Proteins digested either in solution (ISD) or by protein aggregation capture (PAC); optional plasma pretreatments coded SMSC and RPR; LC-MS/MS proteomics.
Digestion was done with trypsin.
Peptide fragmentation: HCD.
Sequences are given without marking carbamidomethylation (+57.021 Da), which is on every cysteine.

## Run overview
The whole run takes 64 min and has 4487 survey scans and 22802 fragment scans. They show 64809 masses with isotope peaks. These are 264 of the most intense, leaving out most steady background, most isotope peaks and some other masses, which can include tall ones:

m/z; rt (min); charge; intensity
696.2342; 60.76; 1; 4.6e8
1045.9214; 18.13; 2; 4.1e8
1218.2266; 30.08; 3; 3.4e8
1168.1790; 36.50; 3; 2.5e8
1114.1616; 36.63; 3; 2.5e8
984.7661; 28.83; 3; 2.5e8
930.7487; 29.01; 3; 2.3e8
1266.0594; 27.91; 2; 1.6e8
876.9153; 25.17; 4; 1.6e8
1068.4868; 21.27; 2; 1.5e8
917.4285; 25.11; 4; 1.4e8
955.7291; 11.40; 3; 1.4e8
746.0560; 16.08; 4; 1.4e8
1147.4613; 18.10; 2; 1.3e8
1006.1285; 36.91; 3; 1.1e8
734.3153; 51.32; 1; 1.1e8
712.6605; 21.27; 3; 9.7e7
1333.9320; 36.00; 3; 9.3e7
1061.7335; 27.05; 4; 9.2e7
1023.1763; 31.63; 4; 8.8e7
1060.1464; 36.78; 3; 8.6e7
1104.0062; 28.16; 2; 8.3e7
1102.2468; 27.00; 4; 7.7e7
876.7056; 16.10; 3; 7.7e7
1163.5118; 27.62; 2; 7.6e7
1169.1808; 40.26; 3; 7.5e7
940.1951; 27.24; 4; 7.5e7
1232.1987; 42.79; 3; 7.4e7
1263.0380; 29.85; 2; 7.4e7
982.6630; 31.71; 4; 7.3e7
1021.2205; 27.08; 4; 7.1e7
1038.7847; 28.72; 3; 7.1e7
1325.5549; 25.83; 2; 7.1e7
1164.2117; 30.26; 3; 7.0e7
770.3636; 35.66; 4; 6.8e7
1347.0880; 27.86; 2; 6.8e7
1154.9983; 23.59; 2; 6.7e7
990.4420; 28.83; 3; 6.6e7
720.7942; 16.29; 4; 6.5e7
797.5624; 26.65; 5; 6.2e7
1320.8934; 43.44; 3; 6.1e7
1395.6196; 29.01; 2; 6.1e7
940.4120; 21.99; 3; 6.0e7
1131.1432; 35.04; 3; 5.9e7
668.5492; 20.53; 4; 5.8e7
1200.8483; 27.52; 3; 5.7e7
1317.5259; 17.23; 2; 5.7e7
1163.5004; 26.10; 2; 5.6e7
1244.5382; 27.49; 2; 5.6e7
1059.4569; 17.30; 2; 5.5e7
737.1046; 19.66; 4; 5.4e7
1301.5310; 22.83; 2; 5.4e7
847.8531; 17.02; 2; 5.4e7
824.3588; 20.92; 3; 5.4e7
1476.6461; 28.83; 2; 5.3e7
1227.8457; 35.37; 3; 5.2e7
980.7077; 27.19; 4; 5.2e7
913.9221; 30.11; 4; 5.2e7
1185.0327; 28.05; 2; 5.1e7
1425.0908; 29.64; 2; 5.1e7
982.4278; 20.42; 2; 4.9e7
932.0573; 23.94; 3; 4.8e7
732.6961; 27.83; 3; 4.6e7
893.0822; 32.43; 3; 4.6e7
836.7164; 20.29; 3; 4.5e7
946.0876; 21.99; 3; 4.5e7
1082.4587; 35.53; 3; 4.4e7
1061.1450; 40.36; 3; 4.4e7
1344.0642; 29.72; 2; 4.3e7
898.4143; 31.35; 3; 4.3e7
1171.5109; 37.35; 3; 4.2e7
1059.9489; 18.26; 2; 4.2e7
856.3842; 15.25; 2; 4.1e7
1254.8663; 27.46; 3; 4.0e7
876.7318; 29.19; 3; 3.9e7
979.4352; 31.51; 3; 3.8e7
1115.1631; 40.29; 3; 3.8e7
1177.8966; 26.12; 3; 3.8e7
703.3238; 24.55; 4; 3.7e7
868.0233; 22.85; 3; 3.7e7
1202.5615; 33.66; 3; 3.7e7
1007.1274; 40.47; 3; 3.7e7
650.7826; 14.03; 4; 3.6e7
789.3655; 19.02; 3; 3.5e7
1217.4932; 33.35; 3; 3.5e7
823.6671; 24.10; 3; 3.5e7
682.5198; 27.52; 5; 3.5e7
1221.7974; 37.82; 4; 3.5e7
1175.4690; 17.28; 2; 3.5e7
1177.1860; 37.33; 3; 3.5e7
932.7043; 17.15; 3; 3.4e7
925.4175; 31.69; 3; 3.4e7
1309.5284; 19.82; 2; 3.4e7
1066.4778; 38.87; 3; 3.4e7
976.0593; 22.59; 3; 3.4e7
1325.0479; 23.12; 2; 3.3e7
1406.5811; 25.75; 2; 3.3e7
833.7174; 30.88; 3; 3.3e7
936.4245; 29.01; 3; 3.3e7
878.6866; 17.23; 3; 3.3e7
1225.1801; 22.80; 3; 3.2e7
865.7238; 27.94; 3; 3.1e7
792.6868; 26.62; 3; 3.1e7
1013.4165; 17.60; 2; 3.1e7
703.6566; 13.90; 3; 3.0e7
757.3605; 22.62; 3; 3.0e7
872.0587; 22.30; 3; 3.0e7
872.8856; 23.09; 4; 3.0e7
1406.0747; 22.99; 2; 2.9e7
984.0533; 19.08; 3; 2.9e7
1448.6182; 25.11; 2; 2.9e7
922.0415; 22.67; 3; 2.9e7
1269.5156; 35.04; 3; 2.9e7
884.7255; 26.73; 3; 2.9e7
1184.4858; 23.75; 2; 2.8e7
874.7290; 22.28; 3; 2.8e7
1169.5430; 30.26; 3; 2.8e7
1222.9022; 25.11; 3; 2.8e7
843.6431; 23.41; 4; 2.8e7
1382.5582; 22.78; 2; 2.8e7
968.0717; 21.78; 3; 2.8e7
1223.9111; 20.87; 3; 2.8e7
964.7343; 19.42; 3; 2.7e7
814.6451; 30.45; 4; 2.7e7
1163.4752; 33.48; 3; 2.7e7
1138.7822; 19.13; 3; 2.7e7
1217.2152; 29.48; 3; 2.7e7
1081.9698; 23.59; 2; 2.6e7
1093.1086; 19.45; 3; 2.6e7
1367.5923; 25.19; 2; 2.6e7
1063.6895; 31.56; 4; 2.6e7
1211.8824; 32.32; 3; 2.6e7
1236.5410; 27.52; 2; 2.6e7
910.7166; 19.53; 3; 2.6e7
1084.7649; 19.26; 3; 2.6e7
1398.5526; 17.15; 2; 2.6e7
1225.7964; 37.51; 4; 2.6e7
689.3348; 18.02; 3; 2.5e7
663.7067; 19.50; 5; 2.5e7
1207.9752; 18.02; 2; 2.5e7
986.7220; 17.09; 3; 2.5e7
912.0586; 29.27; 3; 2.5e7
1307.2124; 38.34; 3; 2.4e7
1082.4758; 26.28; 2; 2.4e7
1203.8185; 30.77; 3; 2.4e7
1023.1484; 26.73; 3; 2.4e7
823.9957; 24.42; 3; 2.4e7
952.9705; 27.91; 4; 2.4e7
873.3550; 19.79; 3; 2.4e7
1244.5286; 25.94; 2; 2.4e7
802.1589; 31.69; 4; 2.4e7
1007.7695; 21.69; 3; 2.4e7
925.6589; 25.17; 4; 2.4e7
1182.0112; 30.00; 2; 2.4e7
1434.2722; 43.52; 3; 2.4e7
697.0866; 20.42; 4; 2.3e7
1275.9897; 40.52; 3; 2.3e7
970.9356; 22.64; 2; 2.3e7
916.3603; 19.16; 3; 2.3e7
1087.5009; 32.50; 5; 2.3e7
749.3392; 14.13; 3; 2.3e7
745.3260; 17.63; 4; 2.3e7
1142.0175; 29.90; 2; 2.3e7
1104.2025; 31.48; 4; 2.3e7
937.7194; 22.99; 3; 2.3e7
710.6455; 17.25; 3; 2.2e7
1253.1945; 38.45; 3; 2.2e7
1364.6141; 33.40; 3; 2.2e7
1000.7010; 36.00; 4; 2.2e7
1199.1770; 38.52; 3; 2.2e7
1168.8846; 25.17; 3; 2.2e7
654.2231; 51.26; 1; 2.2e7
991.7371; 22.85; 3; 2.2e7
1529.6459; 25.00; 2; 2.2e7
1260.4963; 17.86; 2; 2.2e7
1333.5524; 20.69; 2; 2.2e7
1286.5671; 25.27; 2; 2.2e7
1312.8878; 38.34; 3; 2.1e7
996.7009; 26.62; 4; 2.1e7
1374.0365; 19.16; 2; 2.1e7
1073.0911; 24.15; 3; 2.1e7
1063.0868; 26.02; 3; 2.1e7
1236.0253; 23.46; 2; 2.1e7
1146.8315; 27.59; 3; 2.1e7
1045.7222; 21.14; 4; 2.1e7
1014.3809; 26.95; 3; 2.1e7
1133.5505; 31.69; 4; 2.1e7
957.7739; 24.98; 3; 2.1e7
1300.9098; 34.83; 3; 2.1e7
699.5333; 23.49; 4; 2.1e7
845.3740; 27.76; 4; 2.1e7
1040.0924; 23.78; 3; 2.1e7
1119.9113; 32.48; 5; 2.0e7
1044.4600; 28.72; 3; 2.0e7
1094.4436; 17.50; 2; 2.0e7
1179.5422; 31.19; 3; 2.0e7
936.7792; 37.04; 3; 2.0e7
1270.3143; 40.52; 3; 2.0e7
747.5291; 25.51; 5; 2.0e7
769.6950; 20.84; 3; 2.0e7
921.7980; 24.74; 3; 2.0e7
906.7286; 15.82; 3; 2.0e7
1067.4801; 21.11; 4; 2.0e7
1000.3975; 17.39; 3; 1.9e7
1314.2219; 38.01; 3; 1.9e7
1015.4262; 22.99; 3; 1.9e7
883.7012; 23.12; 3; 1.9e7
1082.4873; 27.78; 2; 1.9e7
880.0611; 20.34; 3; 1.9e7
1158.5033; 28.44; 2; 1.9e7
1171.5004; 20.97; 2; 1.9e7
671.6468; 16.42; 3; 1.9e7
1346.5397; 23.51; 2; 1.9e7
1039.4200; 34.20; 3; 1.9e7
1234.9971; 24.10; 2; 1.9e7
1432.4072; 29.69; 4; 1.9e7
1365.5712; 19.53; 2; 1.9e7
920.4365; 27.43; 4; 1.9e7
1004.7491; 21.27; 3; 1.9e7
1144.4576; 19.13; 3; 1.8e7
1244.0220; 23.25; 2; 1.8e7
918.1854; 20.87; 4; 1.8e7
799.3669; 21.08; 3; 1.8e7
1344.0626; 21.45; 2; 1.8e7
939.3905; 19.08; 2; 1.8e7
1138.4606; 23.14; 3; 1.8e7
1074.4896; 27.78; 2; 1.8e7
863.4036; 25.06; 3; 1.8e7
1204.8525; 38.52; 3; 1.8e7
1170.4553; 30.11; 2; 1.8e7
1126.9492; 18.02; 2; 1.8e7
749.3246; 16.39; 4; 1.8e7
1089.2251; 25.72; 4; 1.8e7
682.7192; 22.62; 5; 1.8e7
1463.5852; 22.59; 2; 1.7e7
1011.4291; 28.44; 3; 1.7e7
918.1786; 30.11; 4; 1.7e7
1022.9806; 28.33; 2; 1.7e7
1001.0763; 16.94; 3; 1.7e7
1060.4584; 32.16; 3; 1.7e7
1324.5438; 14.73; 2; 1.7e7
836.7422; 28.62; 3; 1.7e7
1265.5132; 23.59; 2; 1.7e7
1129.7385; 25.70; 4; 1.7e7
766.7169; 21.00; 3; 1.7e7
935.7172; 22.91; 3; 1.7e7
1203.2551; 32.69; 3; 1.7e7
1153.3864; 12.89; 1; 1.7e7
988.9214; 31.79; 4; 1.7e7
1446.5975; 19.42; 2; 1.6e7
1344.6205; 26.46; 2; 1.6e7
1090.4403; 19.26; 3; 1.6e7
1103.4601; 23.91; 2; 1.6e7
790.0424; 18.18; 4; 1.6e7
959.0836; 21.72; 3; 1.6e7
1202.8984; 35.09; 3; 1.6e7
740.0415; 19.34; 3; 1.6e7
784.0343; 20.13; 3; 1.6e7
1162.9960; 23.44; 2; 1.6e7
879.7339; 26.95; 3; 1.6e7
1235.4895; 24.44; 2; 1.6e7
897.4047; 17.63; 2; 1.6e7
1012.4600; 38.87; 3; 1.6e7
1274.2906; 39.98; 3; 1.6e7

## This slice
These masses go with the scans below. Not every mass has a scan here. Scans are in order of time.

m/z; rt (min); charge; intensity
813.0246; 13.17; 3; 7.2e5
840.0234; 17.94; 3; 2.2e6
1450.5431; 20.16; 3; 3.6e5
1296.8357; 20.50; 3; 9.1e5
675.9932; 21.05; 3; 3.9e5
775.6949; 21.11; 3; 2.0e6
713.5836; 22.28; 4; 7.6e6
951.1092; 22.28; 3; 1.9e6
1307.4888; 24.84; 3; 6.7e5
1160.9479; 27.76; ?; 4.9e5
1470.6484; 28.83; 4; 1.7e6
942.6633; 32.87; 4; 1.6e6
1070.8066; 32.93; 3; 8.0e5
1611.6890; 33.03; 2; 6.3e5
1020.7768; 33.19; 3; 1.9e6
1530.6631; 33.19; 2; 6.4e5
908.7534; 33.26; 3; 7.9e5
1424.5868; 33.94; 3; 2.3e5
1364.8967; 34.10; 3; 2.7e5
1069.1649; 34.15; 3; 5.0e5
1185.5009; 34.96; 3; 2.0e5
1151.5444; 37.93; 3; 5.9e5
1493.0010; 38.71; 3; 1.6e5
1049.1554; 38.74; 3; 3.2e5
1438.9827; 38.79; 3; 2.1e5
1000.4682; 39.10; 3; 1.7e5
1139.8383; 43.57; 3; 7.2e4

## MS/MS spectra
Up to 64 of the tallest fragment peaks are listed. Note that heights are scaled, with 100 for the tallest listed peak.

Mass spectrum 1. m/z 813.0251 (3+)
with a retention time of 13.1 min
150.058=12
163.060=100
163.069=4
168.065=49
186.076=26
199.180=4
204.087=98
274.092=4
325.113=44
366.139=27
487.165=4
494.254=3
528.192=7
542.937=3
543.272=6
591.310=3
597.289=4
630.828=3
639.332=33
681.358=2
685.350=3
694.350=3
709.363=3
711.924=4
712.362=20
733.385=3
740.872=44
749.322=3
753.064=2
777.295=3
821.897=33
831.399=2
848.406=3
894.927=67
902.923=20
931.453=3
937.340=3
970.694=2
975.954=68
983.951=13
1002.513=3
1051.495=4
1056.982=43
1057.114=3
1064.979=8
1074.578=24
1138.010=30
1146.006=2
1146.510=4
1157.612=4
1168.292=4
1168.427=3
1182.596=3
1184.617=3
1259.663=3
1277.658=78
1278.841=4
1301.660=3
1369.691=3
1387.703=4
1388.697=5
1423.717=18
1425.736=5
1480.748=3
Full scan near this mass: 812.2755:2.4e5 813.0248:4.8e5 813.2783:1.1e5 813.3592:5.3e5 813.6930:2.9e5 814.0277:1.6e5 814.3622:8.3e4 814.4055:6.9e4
Putative peptide: LIDNN[+1362.4808]KTEK [fairly confident, 90%]
Ions assigned: HexNAc-2H2O (168.065), HexNAc-H2O (186.076), a2 (199.180), HexNAc (204.087), HexHexNAc (366.139), Y2^3+ (494.254), Hex2HexNAc (528.192), Y2+Fuc^3+ (542.937), Y2+Fuc^3+ isotope (543.272), Y1^2+ (639.332), b6-NH3 (681.358), Y1+Fuc^2+ (712.362), y6 (733.385), Y2^2+ (740.872), Y3^2+ (821.897), y7-NH3 (831.399), y7 (848.406), Y4^2+ (902.923), Y5^2+ (983.951), Y0 (1074.578), Y1 (1277.658), Y1+Fuc (1423.717), Y2 (1480.748)

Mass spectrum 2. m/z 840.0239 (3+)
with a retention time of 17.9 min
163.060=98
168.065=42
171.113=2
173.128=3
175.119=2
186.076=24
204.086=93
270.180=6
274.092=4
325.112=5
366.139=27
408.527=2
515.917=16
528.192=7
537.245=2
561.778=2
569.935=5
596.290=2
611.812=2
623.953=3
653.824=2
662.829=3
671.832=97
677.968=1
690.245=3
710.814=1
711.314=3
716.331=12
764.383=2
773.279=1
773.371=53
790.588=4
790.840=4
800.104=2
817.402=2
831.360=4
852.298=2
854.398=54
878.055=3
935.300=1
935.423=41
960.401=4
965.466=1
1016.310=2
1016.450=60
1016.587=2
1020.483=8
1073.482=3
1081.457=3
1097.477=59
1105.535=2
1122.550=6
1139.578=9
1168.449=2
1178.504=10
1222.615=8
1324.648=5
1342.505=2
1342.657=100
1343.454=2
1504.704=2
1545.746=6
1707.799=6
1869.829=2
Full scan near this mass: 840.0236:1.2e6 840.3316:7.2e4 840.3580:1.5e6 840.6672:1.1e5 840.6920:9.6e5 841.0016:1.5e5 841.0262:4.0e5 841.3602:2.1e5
Putative peptide: LGVIEDHSNR, glycosylated (about 1378 Da of glycan, composition uncertain) [fairly confident, 90%]
Ions assigned: HexNAc-2H2O (168.065), b2 (171.113), y1 (175.119), HexNAc-H2O (186.076), HexNAc (204.086), b3 (270.180), HexHexNAc (366.139), Y2^3+ (515.917), Hex2HexNAc (528.192), Y3^3+ (569.935), Y4^3+ (623.953), Y1^2+ (671.832), Y5^3+ (677.968), Y2^2+ (773.371), Y3^2+ (854.398), Y4^2+ (935.423), b9 (965.466), Y5^2+ (1016.450), Y0 (1139.578), Y1 (1342.657), Y2 (1545.746), Y3 (1707.799), Y4 (1869.829)

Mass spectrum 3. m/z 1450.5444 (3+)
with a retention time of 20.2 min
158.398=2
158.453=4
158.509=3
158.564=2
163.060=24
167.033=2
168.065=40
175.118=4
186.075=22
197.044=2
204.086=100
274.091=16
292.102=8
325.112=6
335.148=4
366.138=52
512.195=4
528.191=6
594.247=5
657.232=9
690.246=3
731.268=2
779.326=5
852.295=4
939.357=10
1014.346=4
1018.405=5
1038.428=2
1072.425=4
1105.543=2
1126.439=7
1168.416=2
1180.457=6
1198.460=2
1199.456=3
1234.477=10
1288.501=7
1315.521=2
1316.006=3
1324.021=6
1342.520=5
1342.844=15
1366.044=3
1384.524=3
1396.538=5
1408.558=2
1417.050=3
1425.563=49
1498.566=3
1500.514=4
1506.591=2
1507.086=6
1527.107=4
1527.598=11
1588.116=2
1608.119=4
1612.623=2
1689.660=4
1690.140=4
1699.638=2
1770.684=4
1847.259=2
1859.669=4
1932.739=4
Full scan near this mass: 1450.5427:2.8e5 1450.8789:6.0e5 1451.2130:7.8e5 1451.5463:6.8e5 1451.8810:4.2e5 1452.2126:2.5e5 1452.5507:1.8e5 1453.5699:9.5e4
Putative peptide: KENSSEICSNNGECVCGQCVCR with an N-glycan of about 1703 Da, composition not settled [fairly confident, 90%]
Ions assigned: HexNAc-2H2O (168.065), y1 (175.118), HexNAc-H2O (186.075), HexNAc (204.086), y2 (335.148), HexHexNAc (366.138), Hex2HexNAc (528.191), y4 (594.247), y6 (779.326), y7 (939.357), b9-NH3 (1018.405), y8 (1038.428), Y3^3+ (1072.425), Y4^3+ (1126.439), Y5^3+ (1180.457), y9 (1198.460), y9 isotope (1199.456), Y0^2+ (1324.021), y11 (1384.524), Y1^2+ (1425.563), y12 (1498.566), Y2^2+ (1527.107), Y2^2+ isotope (1527.598), Y3^2+ (1608.119), y13 (1612.623), y14 (1699.638), y15 (1859.669)

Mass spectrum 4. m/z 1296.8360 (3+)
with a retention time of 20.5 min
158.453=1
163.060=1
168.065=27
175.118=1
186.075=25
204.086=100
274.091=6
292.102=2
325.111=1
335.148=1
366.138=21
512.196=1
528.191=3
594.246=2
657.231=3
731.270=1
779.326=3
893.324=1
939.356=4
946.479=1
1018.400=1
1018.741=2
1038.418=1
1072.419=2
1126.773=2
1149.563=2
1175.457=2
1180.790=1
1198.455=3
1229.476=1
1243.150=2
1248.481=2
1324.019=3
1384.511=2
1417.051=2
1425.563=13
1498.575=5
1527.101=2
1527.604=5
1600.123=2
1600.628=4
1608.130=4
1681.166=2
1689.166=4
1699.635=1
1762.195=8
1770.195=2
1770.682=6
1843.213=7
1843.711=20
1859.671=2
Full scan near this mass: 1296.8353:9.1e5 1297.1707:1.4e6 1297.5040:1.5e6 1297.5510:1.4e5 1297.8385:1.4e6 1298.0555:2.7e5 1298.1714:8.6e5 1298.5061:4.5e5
Putative peptide: KENSSEICSNNGECVCGQCVCR plus an N-glycan near 1241 Da; its composition is open [fairly confident, 90%]
Ions assigned: HexNAc-2H2O (168.065), y1 (175.118), HexNAc-H2O (186.075), HexNAc (204.086), y2 (335.148), HexHexNAc (366.138), HexHexNAcFuc (512.196), Hex2HexNAc (528.191), y4 (594.246), y6 (779.326), y7 (939.356), y8 (1038.418), Y3^3+ (1072.419), y9 (1198.455), Y0^2+ (1324.019), y11 (1384.511), Y1^2+ (1425.563), Y2^2+ (1527.101), Y2^2+ isotope (1527.604), Y2+Fuc^2+ (1600.123), Y2+Fuc^2+ isotope (1600.628), Y3^2+ (1608.130), y14 (1699.635), y15 (1859.671)

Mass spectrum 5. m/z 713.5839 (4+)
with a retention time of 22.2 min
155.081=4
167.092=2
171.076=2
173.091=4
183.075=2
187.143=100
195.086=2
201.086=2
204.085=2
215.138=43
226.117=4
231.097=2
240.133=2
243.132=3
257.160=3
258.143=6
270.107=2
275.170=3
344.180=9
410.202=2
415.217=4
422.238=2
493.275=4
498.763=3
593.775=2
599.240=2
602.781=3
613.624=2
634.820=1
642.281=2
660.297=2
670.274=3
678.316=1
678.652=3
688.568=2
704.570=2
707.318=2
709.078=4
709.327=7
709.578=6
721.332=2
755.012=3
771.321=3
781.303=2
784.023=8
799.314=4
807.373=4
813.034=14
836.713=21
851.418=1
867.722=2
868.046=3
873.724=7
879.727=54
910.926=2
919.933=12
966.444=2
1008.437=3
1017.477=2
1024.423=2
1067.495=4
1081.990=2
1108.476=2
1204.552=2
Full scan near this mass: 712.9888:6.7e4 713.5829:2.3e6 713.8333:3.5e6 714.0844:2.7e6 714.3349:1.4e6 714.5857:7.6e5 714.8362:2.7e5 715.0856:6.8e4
Putative peptide: TLEASSTEGHPGAPSPQHTDQTEAFQK [confident, 99%]
Ions assigned: internal PG (155.081), internal GH-CO (167.092), internal EA-CO (173.091), internal EA-H2O (183.075), a2 (187.143), internal GH (195.086), internal EA (201.086), b2 (215.138), internal PQ (226.117), internal TE (231.097), internal LE (243.132), y2-H2O (257.160), y2-NH3 (258.143), y2 (275.170), b3 (344.180), internal PSPQ (410.202), b4 (415.217), y3 (422.238), y4 (493.275), y10-H2O^2+ (593.775), y10^2+ (602.781), y17^3+ (613.624), y19^3+ (678.316), y19^3+ isotope (678.652), prec-H2O^4+ (709.078), prec-NH3^4+ (709.327), prec-NH3^4+ isotope (709.578), y20^3+ (721.332), y21^3+ (755.012), y22^3+ (784.023), y14^2+ (807.373), y23^3+ (813.034), y24^3+ (836.713), y7 (851.418), y25^3+ (879.727), y17-H2O^2+ (910.926), y17^2+ (919.933), y8 (966.444), y9 (1067.495), y10 (1204.552)

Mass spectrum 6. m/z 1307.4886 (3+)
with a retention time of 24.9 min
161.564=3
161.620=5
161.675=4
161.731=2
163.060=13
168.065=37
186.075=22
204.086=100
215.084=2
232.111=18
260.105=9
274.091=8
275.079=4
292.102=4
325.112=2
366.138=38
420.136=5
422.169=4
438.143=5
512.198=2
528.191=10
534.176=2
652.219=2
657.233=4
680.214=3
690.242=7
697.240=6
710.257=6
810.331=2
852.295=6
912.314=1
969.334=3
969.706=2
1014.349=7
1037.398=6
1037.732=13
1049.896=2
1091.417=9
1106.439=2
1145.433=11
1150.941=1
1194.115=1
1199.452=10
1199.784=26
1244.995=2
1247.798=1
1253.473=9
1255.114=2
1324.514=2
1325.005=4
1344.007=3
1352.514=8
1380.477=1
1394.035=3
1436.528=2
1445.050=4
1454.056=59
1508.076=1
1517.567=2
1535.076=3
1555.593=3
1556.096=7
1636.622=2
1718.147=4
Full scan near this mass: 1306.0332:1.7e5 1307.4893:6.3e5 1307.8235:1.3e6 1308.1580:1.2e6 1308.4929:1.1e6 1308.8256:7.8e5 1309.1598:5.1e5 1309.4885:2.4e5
Putative peptide: CVCNYLGTVQEHCNGSDCQCDK, glycosylated (about 1216 Da of glycan, composition uncertain) [fairly confident, 90%]
Ions assigned: HexNAc-2H2O (168.065), HexNAc-H2O (186.075), HexNAc (204.086), a2 (232.111), b2 (260.105), internal CN (275.079), HexHexNAc (366.138), b3 (420.136), y3 (422.169), internal CNY (438.143), Hex2HexNAc (528.191), b4 (534.176), b5-NH3 (680.214), b5 (697.240), y5 (710.257), b6 (810.331), y7 (912.314), y8 (969.334), Y1^3+ (969.706), Y2^3+ (1037.398), Y2^3+ isotope (1037.732), Y3^3+ (1091.417), Y4^3+ (1145.433), Y5^3+ (1199.452), Y5^3+ isotope (1199.784), Y0^2+ (1352.514), y11 (1380.477), Y1^2+ (1454.056), Y2^2+ (1555.593), Y2^2+ isotope (1556.096), Y3^2+ (1636.622)

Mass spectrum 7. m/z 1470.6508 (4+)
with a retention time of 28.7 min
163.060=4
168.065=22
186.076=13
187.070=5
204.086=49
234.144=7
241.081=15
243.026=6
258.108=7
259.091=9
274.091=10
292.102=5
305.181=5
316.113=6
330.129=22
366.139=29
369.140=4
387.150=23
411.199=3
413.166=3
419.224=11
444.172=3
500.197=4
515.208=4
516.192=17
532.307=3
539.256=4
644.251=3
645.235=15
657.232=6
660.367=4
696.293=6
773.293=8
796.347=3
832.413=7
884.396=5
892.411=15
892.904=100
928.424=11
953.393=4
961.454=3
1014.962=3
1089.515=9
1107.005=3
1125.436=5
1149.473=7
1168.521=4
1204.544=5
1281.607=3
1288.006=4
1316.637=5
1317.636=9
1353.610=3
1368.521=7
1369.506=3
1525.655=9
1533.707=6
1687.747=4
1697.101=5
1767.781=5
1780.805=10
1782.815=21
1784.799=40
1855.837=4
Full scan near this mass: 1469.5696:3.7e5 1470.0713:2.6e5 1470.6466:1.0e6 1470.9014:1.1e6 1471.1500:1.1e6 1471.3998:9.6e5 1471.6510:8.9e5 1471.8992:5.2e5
Putative peptide: unassigned

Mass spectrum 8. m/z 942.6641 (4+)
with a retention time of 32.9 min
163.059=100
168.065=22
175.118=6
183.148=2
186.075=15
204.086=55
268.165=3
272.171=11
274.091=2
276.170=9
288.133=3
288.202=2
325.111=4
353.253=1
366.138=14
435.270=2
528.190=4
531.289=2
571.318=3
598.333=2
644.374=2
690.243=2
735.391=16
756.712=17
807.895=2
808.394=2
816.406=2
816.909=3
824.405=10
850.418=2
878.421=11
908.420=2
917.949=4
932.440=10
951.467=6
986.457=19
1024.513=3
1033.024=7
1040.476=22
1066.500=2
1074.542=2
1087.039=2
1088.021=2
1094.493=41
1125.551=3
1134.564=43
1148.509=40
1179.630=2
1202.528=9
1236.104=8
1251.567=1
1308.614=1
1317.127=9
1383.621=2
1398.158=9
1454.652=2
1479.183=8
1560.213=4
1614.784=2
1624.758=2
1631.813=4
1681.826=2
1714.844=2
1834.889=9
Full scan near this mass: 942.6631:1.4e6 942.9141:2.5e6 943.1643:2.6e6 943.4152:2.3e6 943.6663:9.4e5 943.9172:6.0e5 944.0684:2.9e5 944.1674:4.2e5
Putative peptide: TANDTSTEAYNLLLR with an N-glycan of about 2085 Da, composition not settled, taking the precursor as the M+1 isotope peak [fairly confident, 90%]
Ions assigned: HexNAc-2H2O (168.065), y1 (175.118), HexNAc-H2O (186.075), HexNAc (204.086), NeuAc-H2O (274.091), y2 (288.202), HexHexNAc (366.138), Hex2HexNAc (528.190), Y3^2+ (1125.551), y10 (1179.630), Y0 (1681.826)

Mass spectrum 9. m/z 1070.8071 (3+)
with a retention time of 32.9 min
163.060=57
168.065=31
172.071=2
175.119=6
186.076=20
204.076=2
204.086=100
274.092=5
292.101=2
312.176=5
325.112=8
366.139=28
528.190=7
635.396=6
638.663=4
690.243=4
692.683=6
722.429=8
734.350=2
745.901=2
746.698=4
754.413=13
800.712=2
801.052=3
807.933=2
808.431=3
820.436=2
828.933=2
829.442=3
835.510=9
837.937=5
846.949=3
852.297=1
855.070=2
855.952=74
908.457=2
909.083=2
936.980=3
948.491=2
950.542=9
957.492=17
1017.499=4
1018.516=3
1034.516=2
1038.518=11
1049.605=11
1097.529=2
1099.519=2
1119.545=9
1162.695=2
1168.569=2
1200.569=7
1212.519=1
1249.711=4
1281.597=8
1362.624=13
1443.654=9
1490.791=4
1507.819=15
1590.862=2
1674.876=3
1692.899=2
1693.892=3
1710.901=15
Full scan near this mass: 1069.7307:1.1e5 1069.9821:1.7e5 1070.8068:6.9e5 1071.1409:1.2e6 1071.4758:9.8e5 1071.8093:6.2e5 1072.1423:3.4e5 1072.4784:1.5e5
Putative peptide: NGSSIVDLSPLIHR carrying about 1703 Da of N-glycan of unsettled composition [fairly confident, 90%]
Ions assigned: HexNAc-2H2O (168.065), b2 (172.071), y1 (175.119), HexNAc-H2O (186.076), HexNAc (204.086), y2 (312.176), HexHexNAc (366.139), Hex2HexNAc (528.190), y5 (635.396), Y2^3+ (638.663), Y3^3+ (692.683), y6 (722.429), Y4^3+ (746.698), Y0^2+ (754.413), Y5^3+ (800.712), Y5^3+ isotope (801.052), y7 (835.510), Y1^2+ (855.952), y8 (950.542), Y2^2+ (957.492), Y3^2+ (1038.518), y9 (1049.605), Y4^2+ (1119.545), y10 (1162.695), Y5^2+ (1200.569), y11 (1249.711), Y0 (1507.819), Y1 (1710.901)

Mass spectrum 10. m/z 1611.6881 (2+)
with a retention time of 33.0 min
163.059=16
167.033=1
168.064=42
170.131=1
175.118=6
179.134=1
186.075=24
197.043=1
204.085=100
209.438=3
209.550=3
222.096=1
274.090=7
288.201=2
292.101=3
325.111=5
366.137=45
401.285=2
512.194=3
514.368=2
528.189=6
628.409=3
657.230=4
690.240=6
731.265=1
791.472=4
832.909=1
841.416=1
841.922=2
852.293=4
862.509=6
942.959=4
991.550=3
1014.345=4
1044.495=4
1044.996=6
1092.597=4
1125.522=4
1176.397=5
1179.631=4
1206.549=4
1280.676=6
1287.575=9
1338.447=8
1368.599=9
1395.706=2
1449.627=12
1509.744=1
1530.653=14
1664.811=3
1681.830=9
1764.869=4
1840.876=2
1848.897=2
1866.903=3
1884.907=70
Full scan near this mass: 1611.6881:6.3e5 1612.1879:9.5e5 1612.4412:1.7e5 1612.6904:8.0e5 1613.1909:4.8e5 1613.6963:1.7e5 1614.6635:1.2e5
Putative peptide: TANDTSTEAYNLLLR plus an N-glycan near 1541 Da; its composition is open [fairly confident, 90%]
Ions assigned: HexNAc-2H2O (168.064), y1 (175.118), HexNAc-H2O (186.075), HexNAc (204.085), y2 (288.201), HexHexNAc (366.137), y3 (401.285), y4 (514.368), Hex2HexNAc (528.189), y5 (628.409), y6 (791.472), Y0^2+ (841.416), Y0^2+ isotope (841.922), y7 (862.509), Y1^2+ (942.959), y8 (991.550), Y2^2+ (1044.495), Y2^2+ isotope (1044.996), y9 (1092.597), Y3^2+ (1125.522), y10 (1179.631), Y4^2+ (1206.549), y11 (1280.676), Y5^2+ (1287.575), y12 (1395.706), y13 (1509.744), Y0 (1681.830), Y1 (1884.907)

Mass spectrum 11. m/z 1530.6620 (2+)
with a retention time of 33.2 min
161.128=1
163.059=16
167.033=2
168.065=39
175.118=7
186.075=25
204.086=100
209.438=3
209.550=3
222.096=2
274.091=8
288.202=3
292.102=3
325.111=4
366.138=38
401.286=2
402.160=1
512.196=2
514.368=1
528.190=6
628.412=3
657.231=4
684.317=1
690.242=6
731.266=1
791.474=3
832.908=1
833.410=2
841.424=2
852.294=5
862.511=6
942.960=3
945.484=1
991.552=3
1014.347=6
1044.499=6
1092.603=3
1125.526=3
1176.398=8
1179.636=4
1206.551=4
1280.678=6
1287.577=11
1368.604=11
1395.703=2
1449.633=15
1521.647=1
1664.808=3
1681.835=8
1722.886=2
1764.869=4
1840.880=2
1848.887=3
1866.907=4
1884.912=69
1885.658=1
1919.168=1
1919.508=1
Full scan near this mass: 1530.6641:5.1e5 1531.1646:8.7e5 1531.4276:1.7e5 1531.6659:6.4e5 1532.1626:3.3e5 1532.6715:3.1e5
Putative peptide: TANDTSTEAYNLLLR with an N-glycan of about 1378 Da, composition not settled [fairly confident, 90%]
Ions assigned: HexNAc-2H2O (168.065), y1 (175.118), HexNAc-H2O (186.075), HexNAc (204.086), y2 (288.202), HexHexNAc (366.138), y3 (401.286), b4 (402.160), y4 (514.368), Hex2HexNAc (528.190), y5 (628.412), y6 (791.474), Y0^2+ (841.424), y7 (862.511), Y1^2+ (942.960), y8 (991.552), Y2^2+ (1044.499), y9 (1092.603), Y3^2+ (1125.526), y10 (1179.636), Y4^2+ (1206.551), y11 (1280.678), Y5^2+ (1287.577), y12 (1395.703), Y0 (1681.835), Y1 (1884.912)

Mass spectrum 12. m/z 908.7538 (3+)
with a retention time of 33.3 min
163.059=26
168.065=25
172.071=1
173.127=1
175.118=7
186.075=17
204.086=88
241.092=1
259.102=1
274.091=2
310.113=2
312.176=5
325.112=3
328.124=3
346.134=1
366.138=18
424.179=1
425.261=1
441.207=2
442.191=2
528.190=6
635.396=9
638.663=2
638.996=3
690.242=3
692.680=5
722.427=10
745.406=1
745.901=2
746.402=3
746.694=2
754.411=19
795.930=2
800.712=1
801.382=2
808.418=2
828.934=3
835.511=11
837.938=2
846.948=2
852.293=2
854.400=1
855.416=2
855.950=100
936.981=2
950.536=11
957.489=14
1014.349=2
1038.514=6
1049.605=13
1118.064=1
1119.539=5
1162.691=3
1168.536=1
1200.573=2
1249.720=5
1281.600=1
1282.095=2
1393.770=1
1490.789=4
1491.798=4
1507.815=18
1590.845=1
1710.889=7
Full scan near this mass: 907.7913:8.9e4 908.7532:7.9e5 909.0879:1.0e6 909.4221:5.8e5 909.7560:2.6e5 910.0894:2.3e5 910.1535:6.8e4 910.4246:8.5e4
Putative peptide: N[+1216.4229]GSSIVDLSPLIHR [fairly confident, 90%]
Ions assigned: HexNAc-2H2O (168.065), b2 (172.071), y1 (175.118), HexNAc-H2O (186.075), HexNAc (204.086), b3-H2O (241.092), b3 (259.102), y2 (312.176), b4-H2O (328.124), b4 (346.134), HexHexNAc (366.138), y3 (425.261), b5-H2O (441.207), b5-NH3 (442.191), Hex2HexNAc (528.190), y5 (635.396), Y2^3+ (638.663), Y2^3+ isotope (638.996), Y3^3+ (692.680), y6 (722.427), Y4^3+ (746.694), Y0^2+ (754.411), Y5^3+ (800.712), y7 (835.511), b9-H2O (855.416), Y1^2+ (855.950), y8 (950.536), Y2^2+ (957.489), Y3^2+ (1038.514), y9 (1049.605), Y4^2+ (1119.539), y10 (1162.691), Y5^2+ (1200.573), y11 (1249.720), y13 (1393.770), Y0 (1507.815), Y1 (1710.889)

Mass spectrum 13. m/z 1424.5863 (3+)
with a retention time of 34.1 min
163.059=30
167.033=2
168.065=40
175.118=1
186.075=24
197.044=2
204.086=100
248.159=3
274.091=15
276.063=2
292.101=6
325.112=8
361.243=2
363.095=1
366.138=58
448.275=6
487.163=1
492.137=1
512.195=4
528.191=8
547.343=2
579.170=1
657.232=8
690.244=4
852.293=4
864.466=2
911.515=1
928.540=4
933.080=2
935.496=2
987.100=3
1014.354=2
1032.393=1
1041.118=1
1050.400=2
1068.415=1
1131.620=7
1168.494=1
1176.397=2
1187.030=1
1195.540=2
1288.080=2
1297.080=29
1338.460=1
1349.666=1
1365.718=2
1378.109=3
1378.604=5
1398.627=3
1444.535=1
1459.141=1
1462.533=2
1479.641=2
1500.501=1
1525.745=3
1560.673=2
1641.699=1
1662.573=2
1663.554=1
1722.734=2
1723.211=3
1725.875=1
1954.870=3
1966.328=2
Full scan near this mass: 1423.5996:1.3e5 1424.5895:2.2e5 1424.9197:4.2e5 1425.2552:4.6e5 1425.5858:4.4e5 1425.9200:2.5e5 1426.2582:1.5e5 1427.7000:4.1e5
Putative peptide: TDCDSSTTSLCSFPVANVSLTK, glycosylated (about 1882 Da of glycan, composition uncertain) [fairly confident, 90%]
Ions assigned: HexNAc-2H2O (168.065), HexNAc-H2O (186.075), HexNAc (204.086), y2 (248.159), NeuAc-H2O (274.091), internal DC (276.063), NeuAc (292.101), y3 (361.243), internal CDS (363.095), HexHexNAc (366.138), y4 (448.275), b4 (492.137), HexHexNAcFuc (512.195), Hex2HexNAc (528.191), y5 (547.343), b5 (579.170), HexHexNAcNeuAc (657.232), y9-NH3 (911.515), y9 (928.540), b10-H2O (1050.400), b10 (1068.415), Y0^2+ (1195.540), Y1^2+ (1297.080), Y2^2+ (1398.627), b13-H2O (1444.535), b13 (1462.533), Y3^2+ (1479.641), Y4^2+ (1560.673), Y5^2+ (1641.699)

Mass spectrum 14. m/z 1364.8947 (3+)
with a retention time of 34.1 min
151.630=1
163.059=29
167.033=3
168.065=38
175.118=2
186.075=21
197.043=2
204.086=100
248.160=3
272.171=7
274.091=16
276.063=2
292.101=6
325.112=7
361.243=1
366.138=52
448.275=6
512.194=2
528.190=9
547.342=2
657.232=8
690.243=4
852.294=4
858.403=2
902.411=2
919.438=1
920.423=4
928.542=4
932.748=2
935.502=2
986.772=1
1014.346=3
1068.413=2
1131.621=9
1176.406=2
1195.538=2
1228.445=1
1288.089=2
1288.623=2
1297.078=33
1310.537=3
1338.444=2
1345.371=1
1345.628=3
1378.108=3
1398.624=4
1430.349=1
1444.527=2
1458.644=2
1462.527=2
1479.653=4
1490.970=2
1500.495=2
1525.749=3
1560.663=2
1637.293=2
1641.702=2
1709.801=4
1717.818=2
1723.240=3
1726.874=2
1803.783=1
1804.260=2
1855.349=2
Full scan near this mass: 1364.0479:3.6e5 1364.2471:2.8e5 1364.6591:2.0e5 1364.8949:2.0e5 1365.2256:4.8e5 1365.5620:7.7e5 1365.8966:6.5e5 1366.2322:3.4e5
Putative peptide: TDCDSSTTSLCSFPVANVSLTK carrying about 1703 Da of N-glycan of unsettled composition [fairly confident, 90%]
Ions assigned: HexNAc-2H2O (168.065), HexNAc-H2O (186.075), HexNAc (204.086), y2 (248.160), internal DC (276.063), y3 (361.243), HexHexNAc (366.138), y4 (448.275), Hex2HexNAc (528.190), y5 (547.342), y9 (928.542), Y2^3+ (932.748), Y3^3+ (986.772), b10 (1068.413), Y0^2+ (1195.538), b11 (1228.445), Y1^2+ (1297.078), Y2^2+ (1398.624), b13-H2O (1444.527), b13 (1462.527), Y3^2+ (1479.653), Y4^2+ (1560.663), Y5^2+ (1641.702)

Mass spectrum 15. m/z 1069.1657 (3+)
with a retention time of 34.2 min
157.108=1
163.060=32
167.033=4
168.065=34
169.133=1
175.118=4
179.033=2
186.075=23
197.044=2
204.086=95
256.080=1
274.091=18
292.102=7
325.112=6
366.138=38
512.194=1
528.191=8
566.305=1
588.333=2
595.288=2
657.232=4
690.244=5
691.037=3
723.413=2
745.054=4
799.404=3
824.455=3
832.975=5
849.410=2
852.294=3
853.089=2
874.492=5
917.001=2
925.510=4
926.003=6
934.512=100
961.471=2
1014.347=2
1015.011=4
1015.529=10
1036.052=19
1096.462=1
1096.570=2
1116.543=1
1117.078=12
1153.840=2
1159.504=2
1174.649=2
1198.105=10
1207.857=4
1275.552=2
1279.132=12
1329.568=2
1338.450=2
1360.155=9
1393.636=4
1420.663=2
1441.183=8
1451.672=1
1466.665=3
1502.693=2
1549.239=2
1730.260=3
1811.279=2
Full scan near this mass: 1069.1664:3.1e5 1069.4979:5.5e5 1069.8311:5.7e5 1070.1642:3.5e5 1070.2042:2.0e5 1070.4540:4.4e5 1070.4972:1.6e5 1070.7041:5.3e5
Putative peptide: unassigned

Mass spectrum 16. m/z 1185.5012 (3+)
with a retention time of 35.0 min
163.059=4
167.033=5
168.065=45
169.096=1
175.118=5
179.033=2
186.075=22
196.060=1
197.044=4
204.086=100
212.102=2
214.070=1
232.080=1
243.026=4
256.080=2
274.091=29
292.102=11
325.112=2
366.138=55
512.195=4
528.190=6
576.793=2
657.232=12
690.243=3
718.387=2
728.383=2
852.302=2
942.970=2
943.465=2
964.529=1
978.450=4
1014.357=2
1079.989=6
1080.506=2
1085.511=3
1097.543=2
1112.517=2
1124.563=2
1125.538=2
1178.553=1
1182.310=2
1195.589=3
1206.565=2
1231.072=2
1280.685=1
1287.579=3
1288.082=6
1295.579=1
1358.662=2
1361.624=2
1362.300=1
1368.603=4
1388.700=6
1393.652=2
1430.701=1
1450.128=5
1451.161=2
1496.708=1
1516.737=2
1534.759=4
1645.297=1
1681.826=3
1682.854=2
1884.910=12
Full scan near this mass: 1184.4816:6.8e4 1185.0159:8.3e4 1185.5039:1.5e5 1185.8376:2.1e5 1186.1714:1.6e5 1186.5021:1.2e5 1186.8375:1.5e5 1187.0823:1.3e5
Putative peptide: unknown

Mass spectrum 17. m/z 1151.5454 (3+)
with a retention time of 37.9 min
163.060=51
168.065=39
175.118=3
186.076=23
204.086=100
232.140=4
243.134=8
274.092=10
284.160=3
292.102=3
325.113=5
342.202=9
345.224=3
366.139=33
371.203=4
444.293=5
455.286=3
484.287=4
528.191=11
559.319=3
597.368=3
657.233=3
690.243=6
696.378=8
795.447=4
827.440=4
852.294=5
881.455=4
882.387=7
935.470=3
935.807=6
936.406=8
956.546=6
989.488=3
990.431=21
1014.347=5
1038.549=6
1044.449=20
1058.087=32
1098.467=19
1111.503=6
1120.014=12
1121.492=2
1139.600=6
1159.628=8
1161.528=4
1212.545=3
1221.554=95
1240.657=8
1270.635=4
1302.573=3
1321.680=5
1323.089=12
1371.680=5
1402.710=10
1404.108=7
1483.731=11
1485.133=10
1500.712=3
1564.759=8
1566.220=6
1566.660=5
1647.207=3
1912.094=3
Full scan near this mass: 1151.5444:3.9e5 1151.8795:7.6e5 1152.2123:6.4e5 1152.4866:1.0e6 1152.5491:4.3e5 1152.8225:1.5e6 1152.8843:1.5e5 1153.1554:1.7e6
Putative peptide: IEVLVSNATQFIILHSK plus an N-glycan near 1541 Da; its composition is open [fairly confident, 90%]
Ions assigned: HexNAc-2H2O (168.065), HexNAc-H2O (186.076), HexNAc (204.086), b2 (243.134), b3 (342.202), HexHexNAc (366.139), y3 (371.203), b4 (455.286), y4 (484.287), Hex2HexNAc (528.191), y5 (597.368), Y3^3+ (827.440), Y4^3+ (881.455), Y5^3+ (935.470), Y5^3+ isotope (935.807), Y0^2+ (956.546), b10-NH3 (1038.549), Y1^2+ (1058.087), Y2^2+ (1159.628), Y3^2+ (1240.657), Y4^2+ (1321.680), Y5^2+ (1402.710), Y0 (1912.094)

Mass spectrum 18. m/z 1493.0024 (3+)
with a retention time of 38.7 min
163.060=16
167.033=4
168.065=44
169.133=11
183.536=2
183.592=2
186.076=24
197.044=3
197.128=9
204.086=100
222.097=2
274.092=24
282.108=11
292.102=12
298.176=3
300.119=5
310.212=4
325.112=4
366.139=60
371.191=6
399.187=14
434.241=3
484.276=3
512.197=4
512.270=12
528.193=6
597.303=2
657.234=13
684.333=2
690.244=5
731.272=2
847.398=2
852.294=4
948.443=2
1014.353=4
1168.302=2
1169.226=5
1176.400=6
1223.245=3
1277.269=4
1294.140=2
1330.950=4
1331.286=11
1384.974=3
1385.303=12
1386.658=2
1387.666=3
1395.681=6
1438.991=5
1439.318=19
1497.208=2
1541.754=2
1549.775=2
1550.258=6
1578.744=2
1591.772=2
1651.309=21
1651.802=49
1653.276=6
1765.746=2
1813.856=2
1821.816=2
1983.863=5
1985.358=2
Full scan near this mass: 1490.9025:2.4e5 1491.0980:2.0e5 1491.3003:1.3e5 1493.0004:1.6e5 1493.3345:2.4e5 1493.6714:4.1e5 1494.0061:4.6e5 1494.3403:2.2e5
Putative peptide: DSPVLPVTLQCNLTSSSHTLTYSYWTK carrying about 1378 Da of N-glycan of unsettled composition [fairly confident, 90%]
Ions assigned: HexNAc-2H2O (168.065), internal PV-CO (169.133), HexNAc-H2O (186.076), internal PV (197.128), HexNAc (204.086), b3-H2O (282.108), internal PVT (298.176), b3 (300.119), internal PVL (310.212), HexHexNAc (366.139), a4 (371.191), b4 (399.187), y3 (434.241), a5 (484.276), b5 (512.270), Hex2HexNAc (528.193), y4 (597.303), y5 (684.333), y6 (847.398), y7 (948.443), Y5^3+ (1330.950), Y5^3+ isotope (1331.286), y11 (1386.658), y11 isotope (1387.666), Y1^2+ (1651.309), Y1^2+ isotope (1651.802)

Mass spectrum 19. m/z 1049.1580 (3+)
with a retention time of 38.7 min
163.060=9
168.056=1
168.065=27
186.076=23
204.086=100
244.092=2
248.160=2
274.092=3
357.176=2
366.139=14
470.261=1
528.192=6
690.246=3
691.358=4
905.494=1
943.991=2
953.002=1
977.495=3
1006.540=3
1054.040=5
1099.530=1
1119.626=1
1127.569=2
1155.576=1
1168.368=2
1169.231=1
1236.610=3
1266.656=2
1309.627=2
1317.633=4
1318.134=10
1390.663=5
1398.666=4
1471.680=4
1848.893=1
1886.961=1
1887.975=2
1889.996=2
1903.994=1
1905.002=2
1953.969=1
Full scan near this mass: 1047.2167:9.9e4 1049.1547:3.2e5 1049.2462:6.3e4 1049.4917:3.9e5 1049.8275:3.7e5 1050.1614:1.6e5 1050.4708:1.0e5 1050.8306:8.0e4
Putative peptide: QDILNNSLTTLSQDITK plus an N-glycan near 1241 Da; its composition is open [fairly confident, 90%]
Ions assigned: HexNAc-2H2O (168.065), HexNAc-H2O (186.076), HexNAc (204.086), b2 (244.092), y2 (248.160), b3 (357.176), HexHexNAc (366.139), b4 (470.261), Hex2HexNAc (528.192), y6 (691.358), y8 (905.494), y9 (1006.540), Y1^2+ (1054.040), y10 (1119.626), Y2^2+ (1155.576), Y3^2+ (1236.610), Y4^2+ (1317.633), Y4^2+ isotope (1318.134), Y5^2+ (1398.666), Y0 (1903.994), Y0 isotope (1905.002)

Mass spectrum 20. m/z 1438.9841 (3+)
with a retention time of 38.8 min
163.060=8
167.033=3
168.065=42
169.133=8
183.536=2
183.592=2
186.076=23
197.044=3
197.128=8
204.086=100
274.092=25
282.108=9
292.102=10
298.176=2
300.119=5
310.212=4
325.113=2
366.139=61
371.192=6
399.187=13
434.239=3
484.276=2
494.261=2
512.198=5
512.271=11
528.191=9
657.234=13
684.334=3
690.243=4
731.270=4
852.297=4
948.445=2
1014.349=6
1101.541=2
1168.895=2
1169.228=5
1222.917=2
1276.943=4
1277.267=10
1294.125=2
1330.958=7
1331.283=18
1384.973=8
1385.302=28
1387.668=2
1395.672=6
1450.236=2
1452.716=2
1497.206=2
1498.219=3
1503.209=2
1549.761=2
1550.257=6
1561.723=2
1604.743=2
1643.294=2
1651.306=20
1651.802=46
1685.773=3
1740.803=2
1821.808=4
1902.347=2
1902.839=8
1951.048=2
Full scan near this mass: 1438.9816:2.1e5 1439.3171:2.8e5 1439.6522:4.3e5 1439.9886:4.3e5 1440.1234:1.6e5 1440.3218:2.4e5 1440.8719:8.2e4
Putative peptide: DSPVLPVTLQCNLTSSSHTLTYSYWTK with an N-glycan of about 1216 Da, composition not settled [fairly confident, 90%]
Ions assigned: HexNAc-2H2O (168.065), internal PV-CO (169.133), HexNAc-H2O (186.076), internal PV (197.128), HexNAc (204.086), b3-H2O (282.108), internal PVT (298.176), b3 (300.119), internal PVL (310.212), HexHexNAc (366.139), a4 (371.192), b4 (399.187), y3 (434.239), a5 (484.276), b5-H2O (494.261), b5 (512.271), Hex2HexNAc (528.191), y5 (684.334), y7 (948.445), Y2^3+ (1168.895), Y2^3+ isotope (1169.228), Y3^3+ (1222.917), y22^2+ (1294.125), Y5^3+ (1330.958), Y5^3+ isotope (1331.283), Y0^2+ (1549.761), Y0^2+ isotope (1550.257), Y1^2+ (1651.306), Y1^2+ isotope (1651.802)

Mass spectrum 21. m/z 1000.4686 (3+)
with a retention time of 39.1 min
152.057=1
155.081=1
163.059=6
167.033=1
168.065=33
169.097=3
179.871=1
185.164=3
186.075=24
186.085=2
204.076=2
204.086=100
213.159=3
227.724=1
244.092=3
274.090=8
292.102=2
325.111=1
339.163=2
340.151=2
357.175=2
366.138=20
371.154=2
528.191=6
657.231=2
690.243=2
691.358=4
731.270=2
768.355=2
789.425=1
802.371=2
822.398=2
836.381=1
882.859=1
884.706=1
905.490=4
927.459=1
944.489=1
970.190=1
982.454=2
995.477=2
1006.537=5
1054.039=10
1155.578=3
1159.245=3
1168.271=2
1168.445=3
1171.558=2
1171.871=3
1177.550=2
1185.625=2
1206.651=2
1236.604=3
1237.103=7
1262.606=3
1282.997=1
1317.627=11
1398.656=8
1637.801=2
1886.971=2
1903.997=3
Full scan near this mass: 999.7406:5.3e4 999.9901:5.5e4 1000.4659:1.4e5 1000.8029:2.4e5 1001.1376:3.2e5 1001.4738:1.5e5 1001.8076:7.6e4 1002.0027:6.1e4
Putative peptide: QDILNNSLTTLSQDITK plus an N-glycan near 1095 Da; its composition is open [fairly confident, 90%]
Ions assigned: HexNAc-2H2O (168.065), HexNAc-H2O (186.075), HexNAc (204.086), b2 (244.092), b3-H2O (339.163), b3-NH3 (340.151), b3 (357.175), HexHexNAc (366.138), Hex2HexNAc (528.191), y6 (691.358), b7-NH3 (768.355), y8 (905.490), y9 (1006.537), Y1^2+ (1054.039), Y2^2+ (1155.578), y11 (1206.651), Y3^2+ (1236.604), Y3^2+ isotope (1237.103), Y4^2+ (1317.627), Y5^2+ (1398.656), Y0 (1903.997)

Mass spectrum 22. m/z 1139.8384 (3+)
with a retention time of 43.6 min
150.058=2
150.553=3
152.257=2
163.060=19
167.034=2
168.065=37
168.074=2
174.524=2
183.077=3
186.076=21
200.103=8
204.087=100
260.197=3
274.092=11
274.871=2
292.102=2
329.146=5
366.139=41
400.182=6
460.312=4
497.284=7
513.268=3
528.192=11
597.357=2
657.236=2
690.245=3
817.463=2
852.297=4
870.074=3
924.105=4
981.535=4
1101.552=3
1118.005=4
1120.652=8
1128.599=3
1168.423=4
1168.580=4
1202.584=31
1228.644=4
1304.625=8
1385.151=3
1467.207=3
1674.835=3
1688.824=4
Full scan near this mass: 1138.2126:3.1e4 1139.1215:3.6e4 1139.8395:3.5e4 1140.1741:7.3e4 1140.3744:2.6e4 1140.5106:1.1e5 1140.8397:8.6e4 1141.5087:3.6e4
Putative peptide: AQEALSMGNATFYEVESILK, glycosylated (about 1216 Da of glycan, composition uncertain) [fairly confident, 90%]
Ions assigned: HexNAc-2H2O (168.065), b2-NH3 (183.077), HexNAc-H2O (186.076), b2 (200.103), HexNAc (204.087), y2 (260.197), b3 (329.146), HexHexNAc (366.139), b4 (400.182), y4 (460.312), b5 (513.268), Hex2HexNAc (528.192), y7 (817.463), Y1^2+ (1202.584), y10 (1228.644), Y3^2+ (1385.151), y15 (1688.824)

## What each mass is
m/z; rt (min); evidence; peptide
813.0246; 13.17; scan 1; LIDNN[+1362.4808]KTEK
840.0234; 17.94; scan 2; LGVIEDHSNR plus an N-glycan near 1378 Da; its composition is open
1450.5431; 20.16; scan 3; KENSSEICSNNGECVCGQCVCR plus an N-glycan near 1703 Da; its composition is open
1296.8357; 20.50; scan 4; KENSSEICSNNGECVCGQCVCR, glycosylated (about 1241 Da of glycan, composition uncertain)
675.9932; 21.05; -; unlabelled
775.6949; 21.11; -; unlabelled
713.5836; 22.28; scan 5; TLEASSTEGHPGAPSPQHTDQTEAFQK
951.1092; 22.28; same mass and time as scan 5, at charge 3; TLEASSTEGHPGAPSPQHTDQTEAFQK
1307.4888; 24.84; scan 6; CVCNYLGTVQEHCNGSDCQCDK, glycosylated (about 1216 Da of glycan, composition uncertain)
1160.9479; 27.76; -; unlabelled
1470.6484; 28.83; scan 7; unlabelled
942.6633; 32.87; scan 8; TANDTSTEAYNLLLR, glycosylated (about 2085 Da of glycan, composition uncertain), taking the precursor as the M+1 isotope peak
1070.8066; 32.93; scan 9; NGSSIVDLSPLIHR plus an N-glycan near 1703 Da; its composition is open
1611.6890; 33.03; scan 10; TANDTSTEAYNLLLR with an N-glycan of about 1541 Da, composition not settled
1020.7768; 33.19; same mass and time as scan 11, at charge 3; TANDTSTEAYNLLLR with an N-glycan of about 1378 Da, composition not settled
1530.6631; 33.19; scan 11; TANDTSTEAYNLLLR plus an N-glycan near 1378 Da; its composition is open
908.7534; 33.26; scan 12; N[+1216.4229]GSSIVDLSPLIHR
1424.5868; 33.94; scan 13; TDCDSSTTSLCSFPVANVSLTK with an N-glycan of about 1882 Da, composition not settled
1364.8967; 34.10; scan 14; TDCDSSTTSLCSFPVANVSLTK, glycosylated (about 1703 Da of glycan, composition uncertain)
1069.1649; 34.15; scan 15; unlabelled
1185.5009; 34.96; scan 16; unlabelled
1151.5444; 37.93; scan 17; IEVLVSNATQFIILHSK carrying about 1541 Da of N-glycan of unsettled composition
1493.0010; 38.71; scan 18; DSPVLPVTLQCNLTSSSHTLTYSYWTK, glycosylated (about 1378 Da of glycan, composition uncertain)
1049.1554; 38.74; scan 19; QDILNNSLTTLSQDITK with an N-glycan of about 1241 Da, composition not settled
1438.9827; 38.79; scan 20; DSPVLPVTLQCNLTSSSHTLTYSYWTK with an N-glycan of about 1216 Da, composition not settled
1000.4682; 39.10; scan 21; QDILNNSLTTLSQDITK plus an N-glycan near 1095 Da; its composition is open
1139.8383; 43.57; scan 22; AQEALSMGNATFYEVESILK carrying about 1216 Da of N-glycan of unsettled composition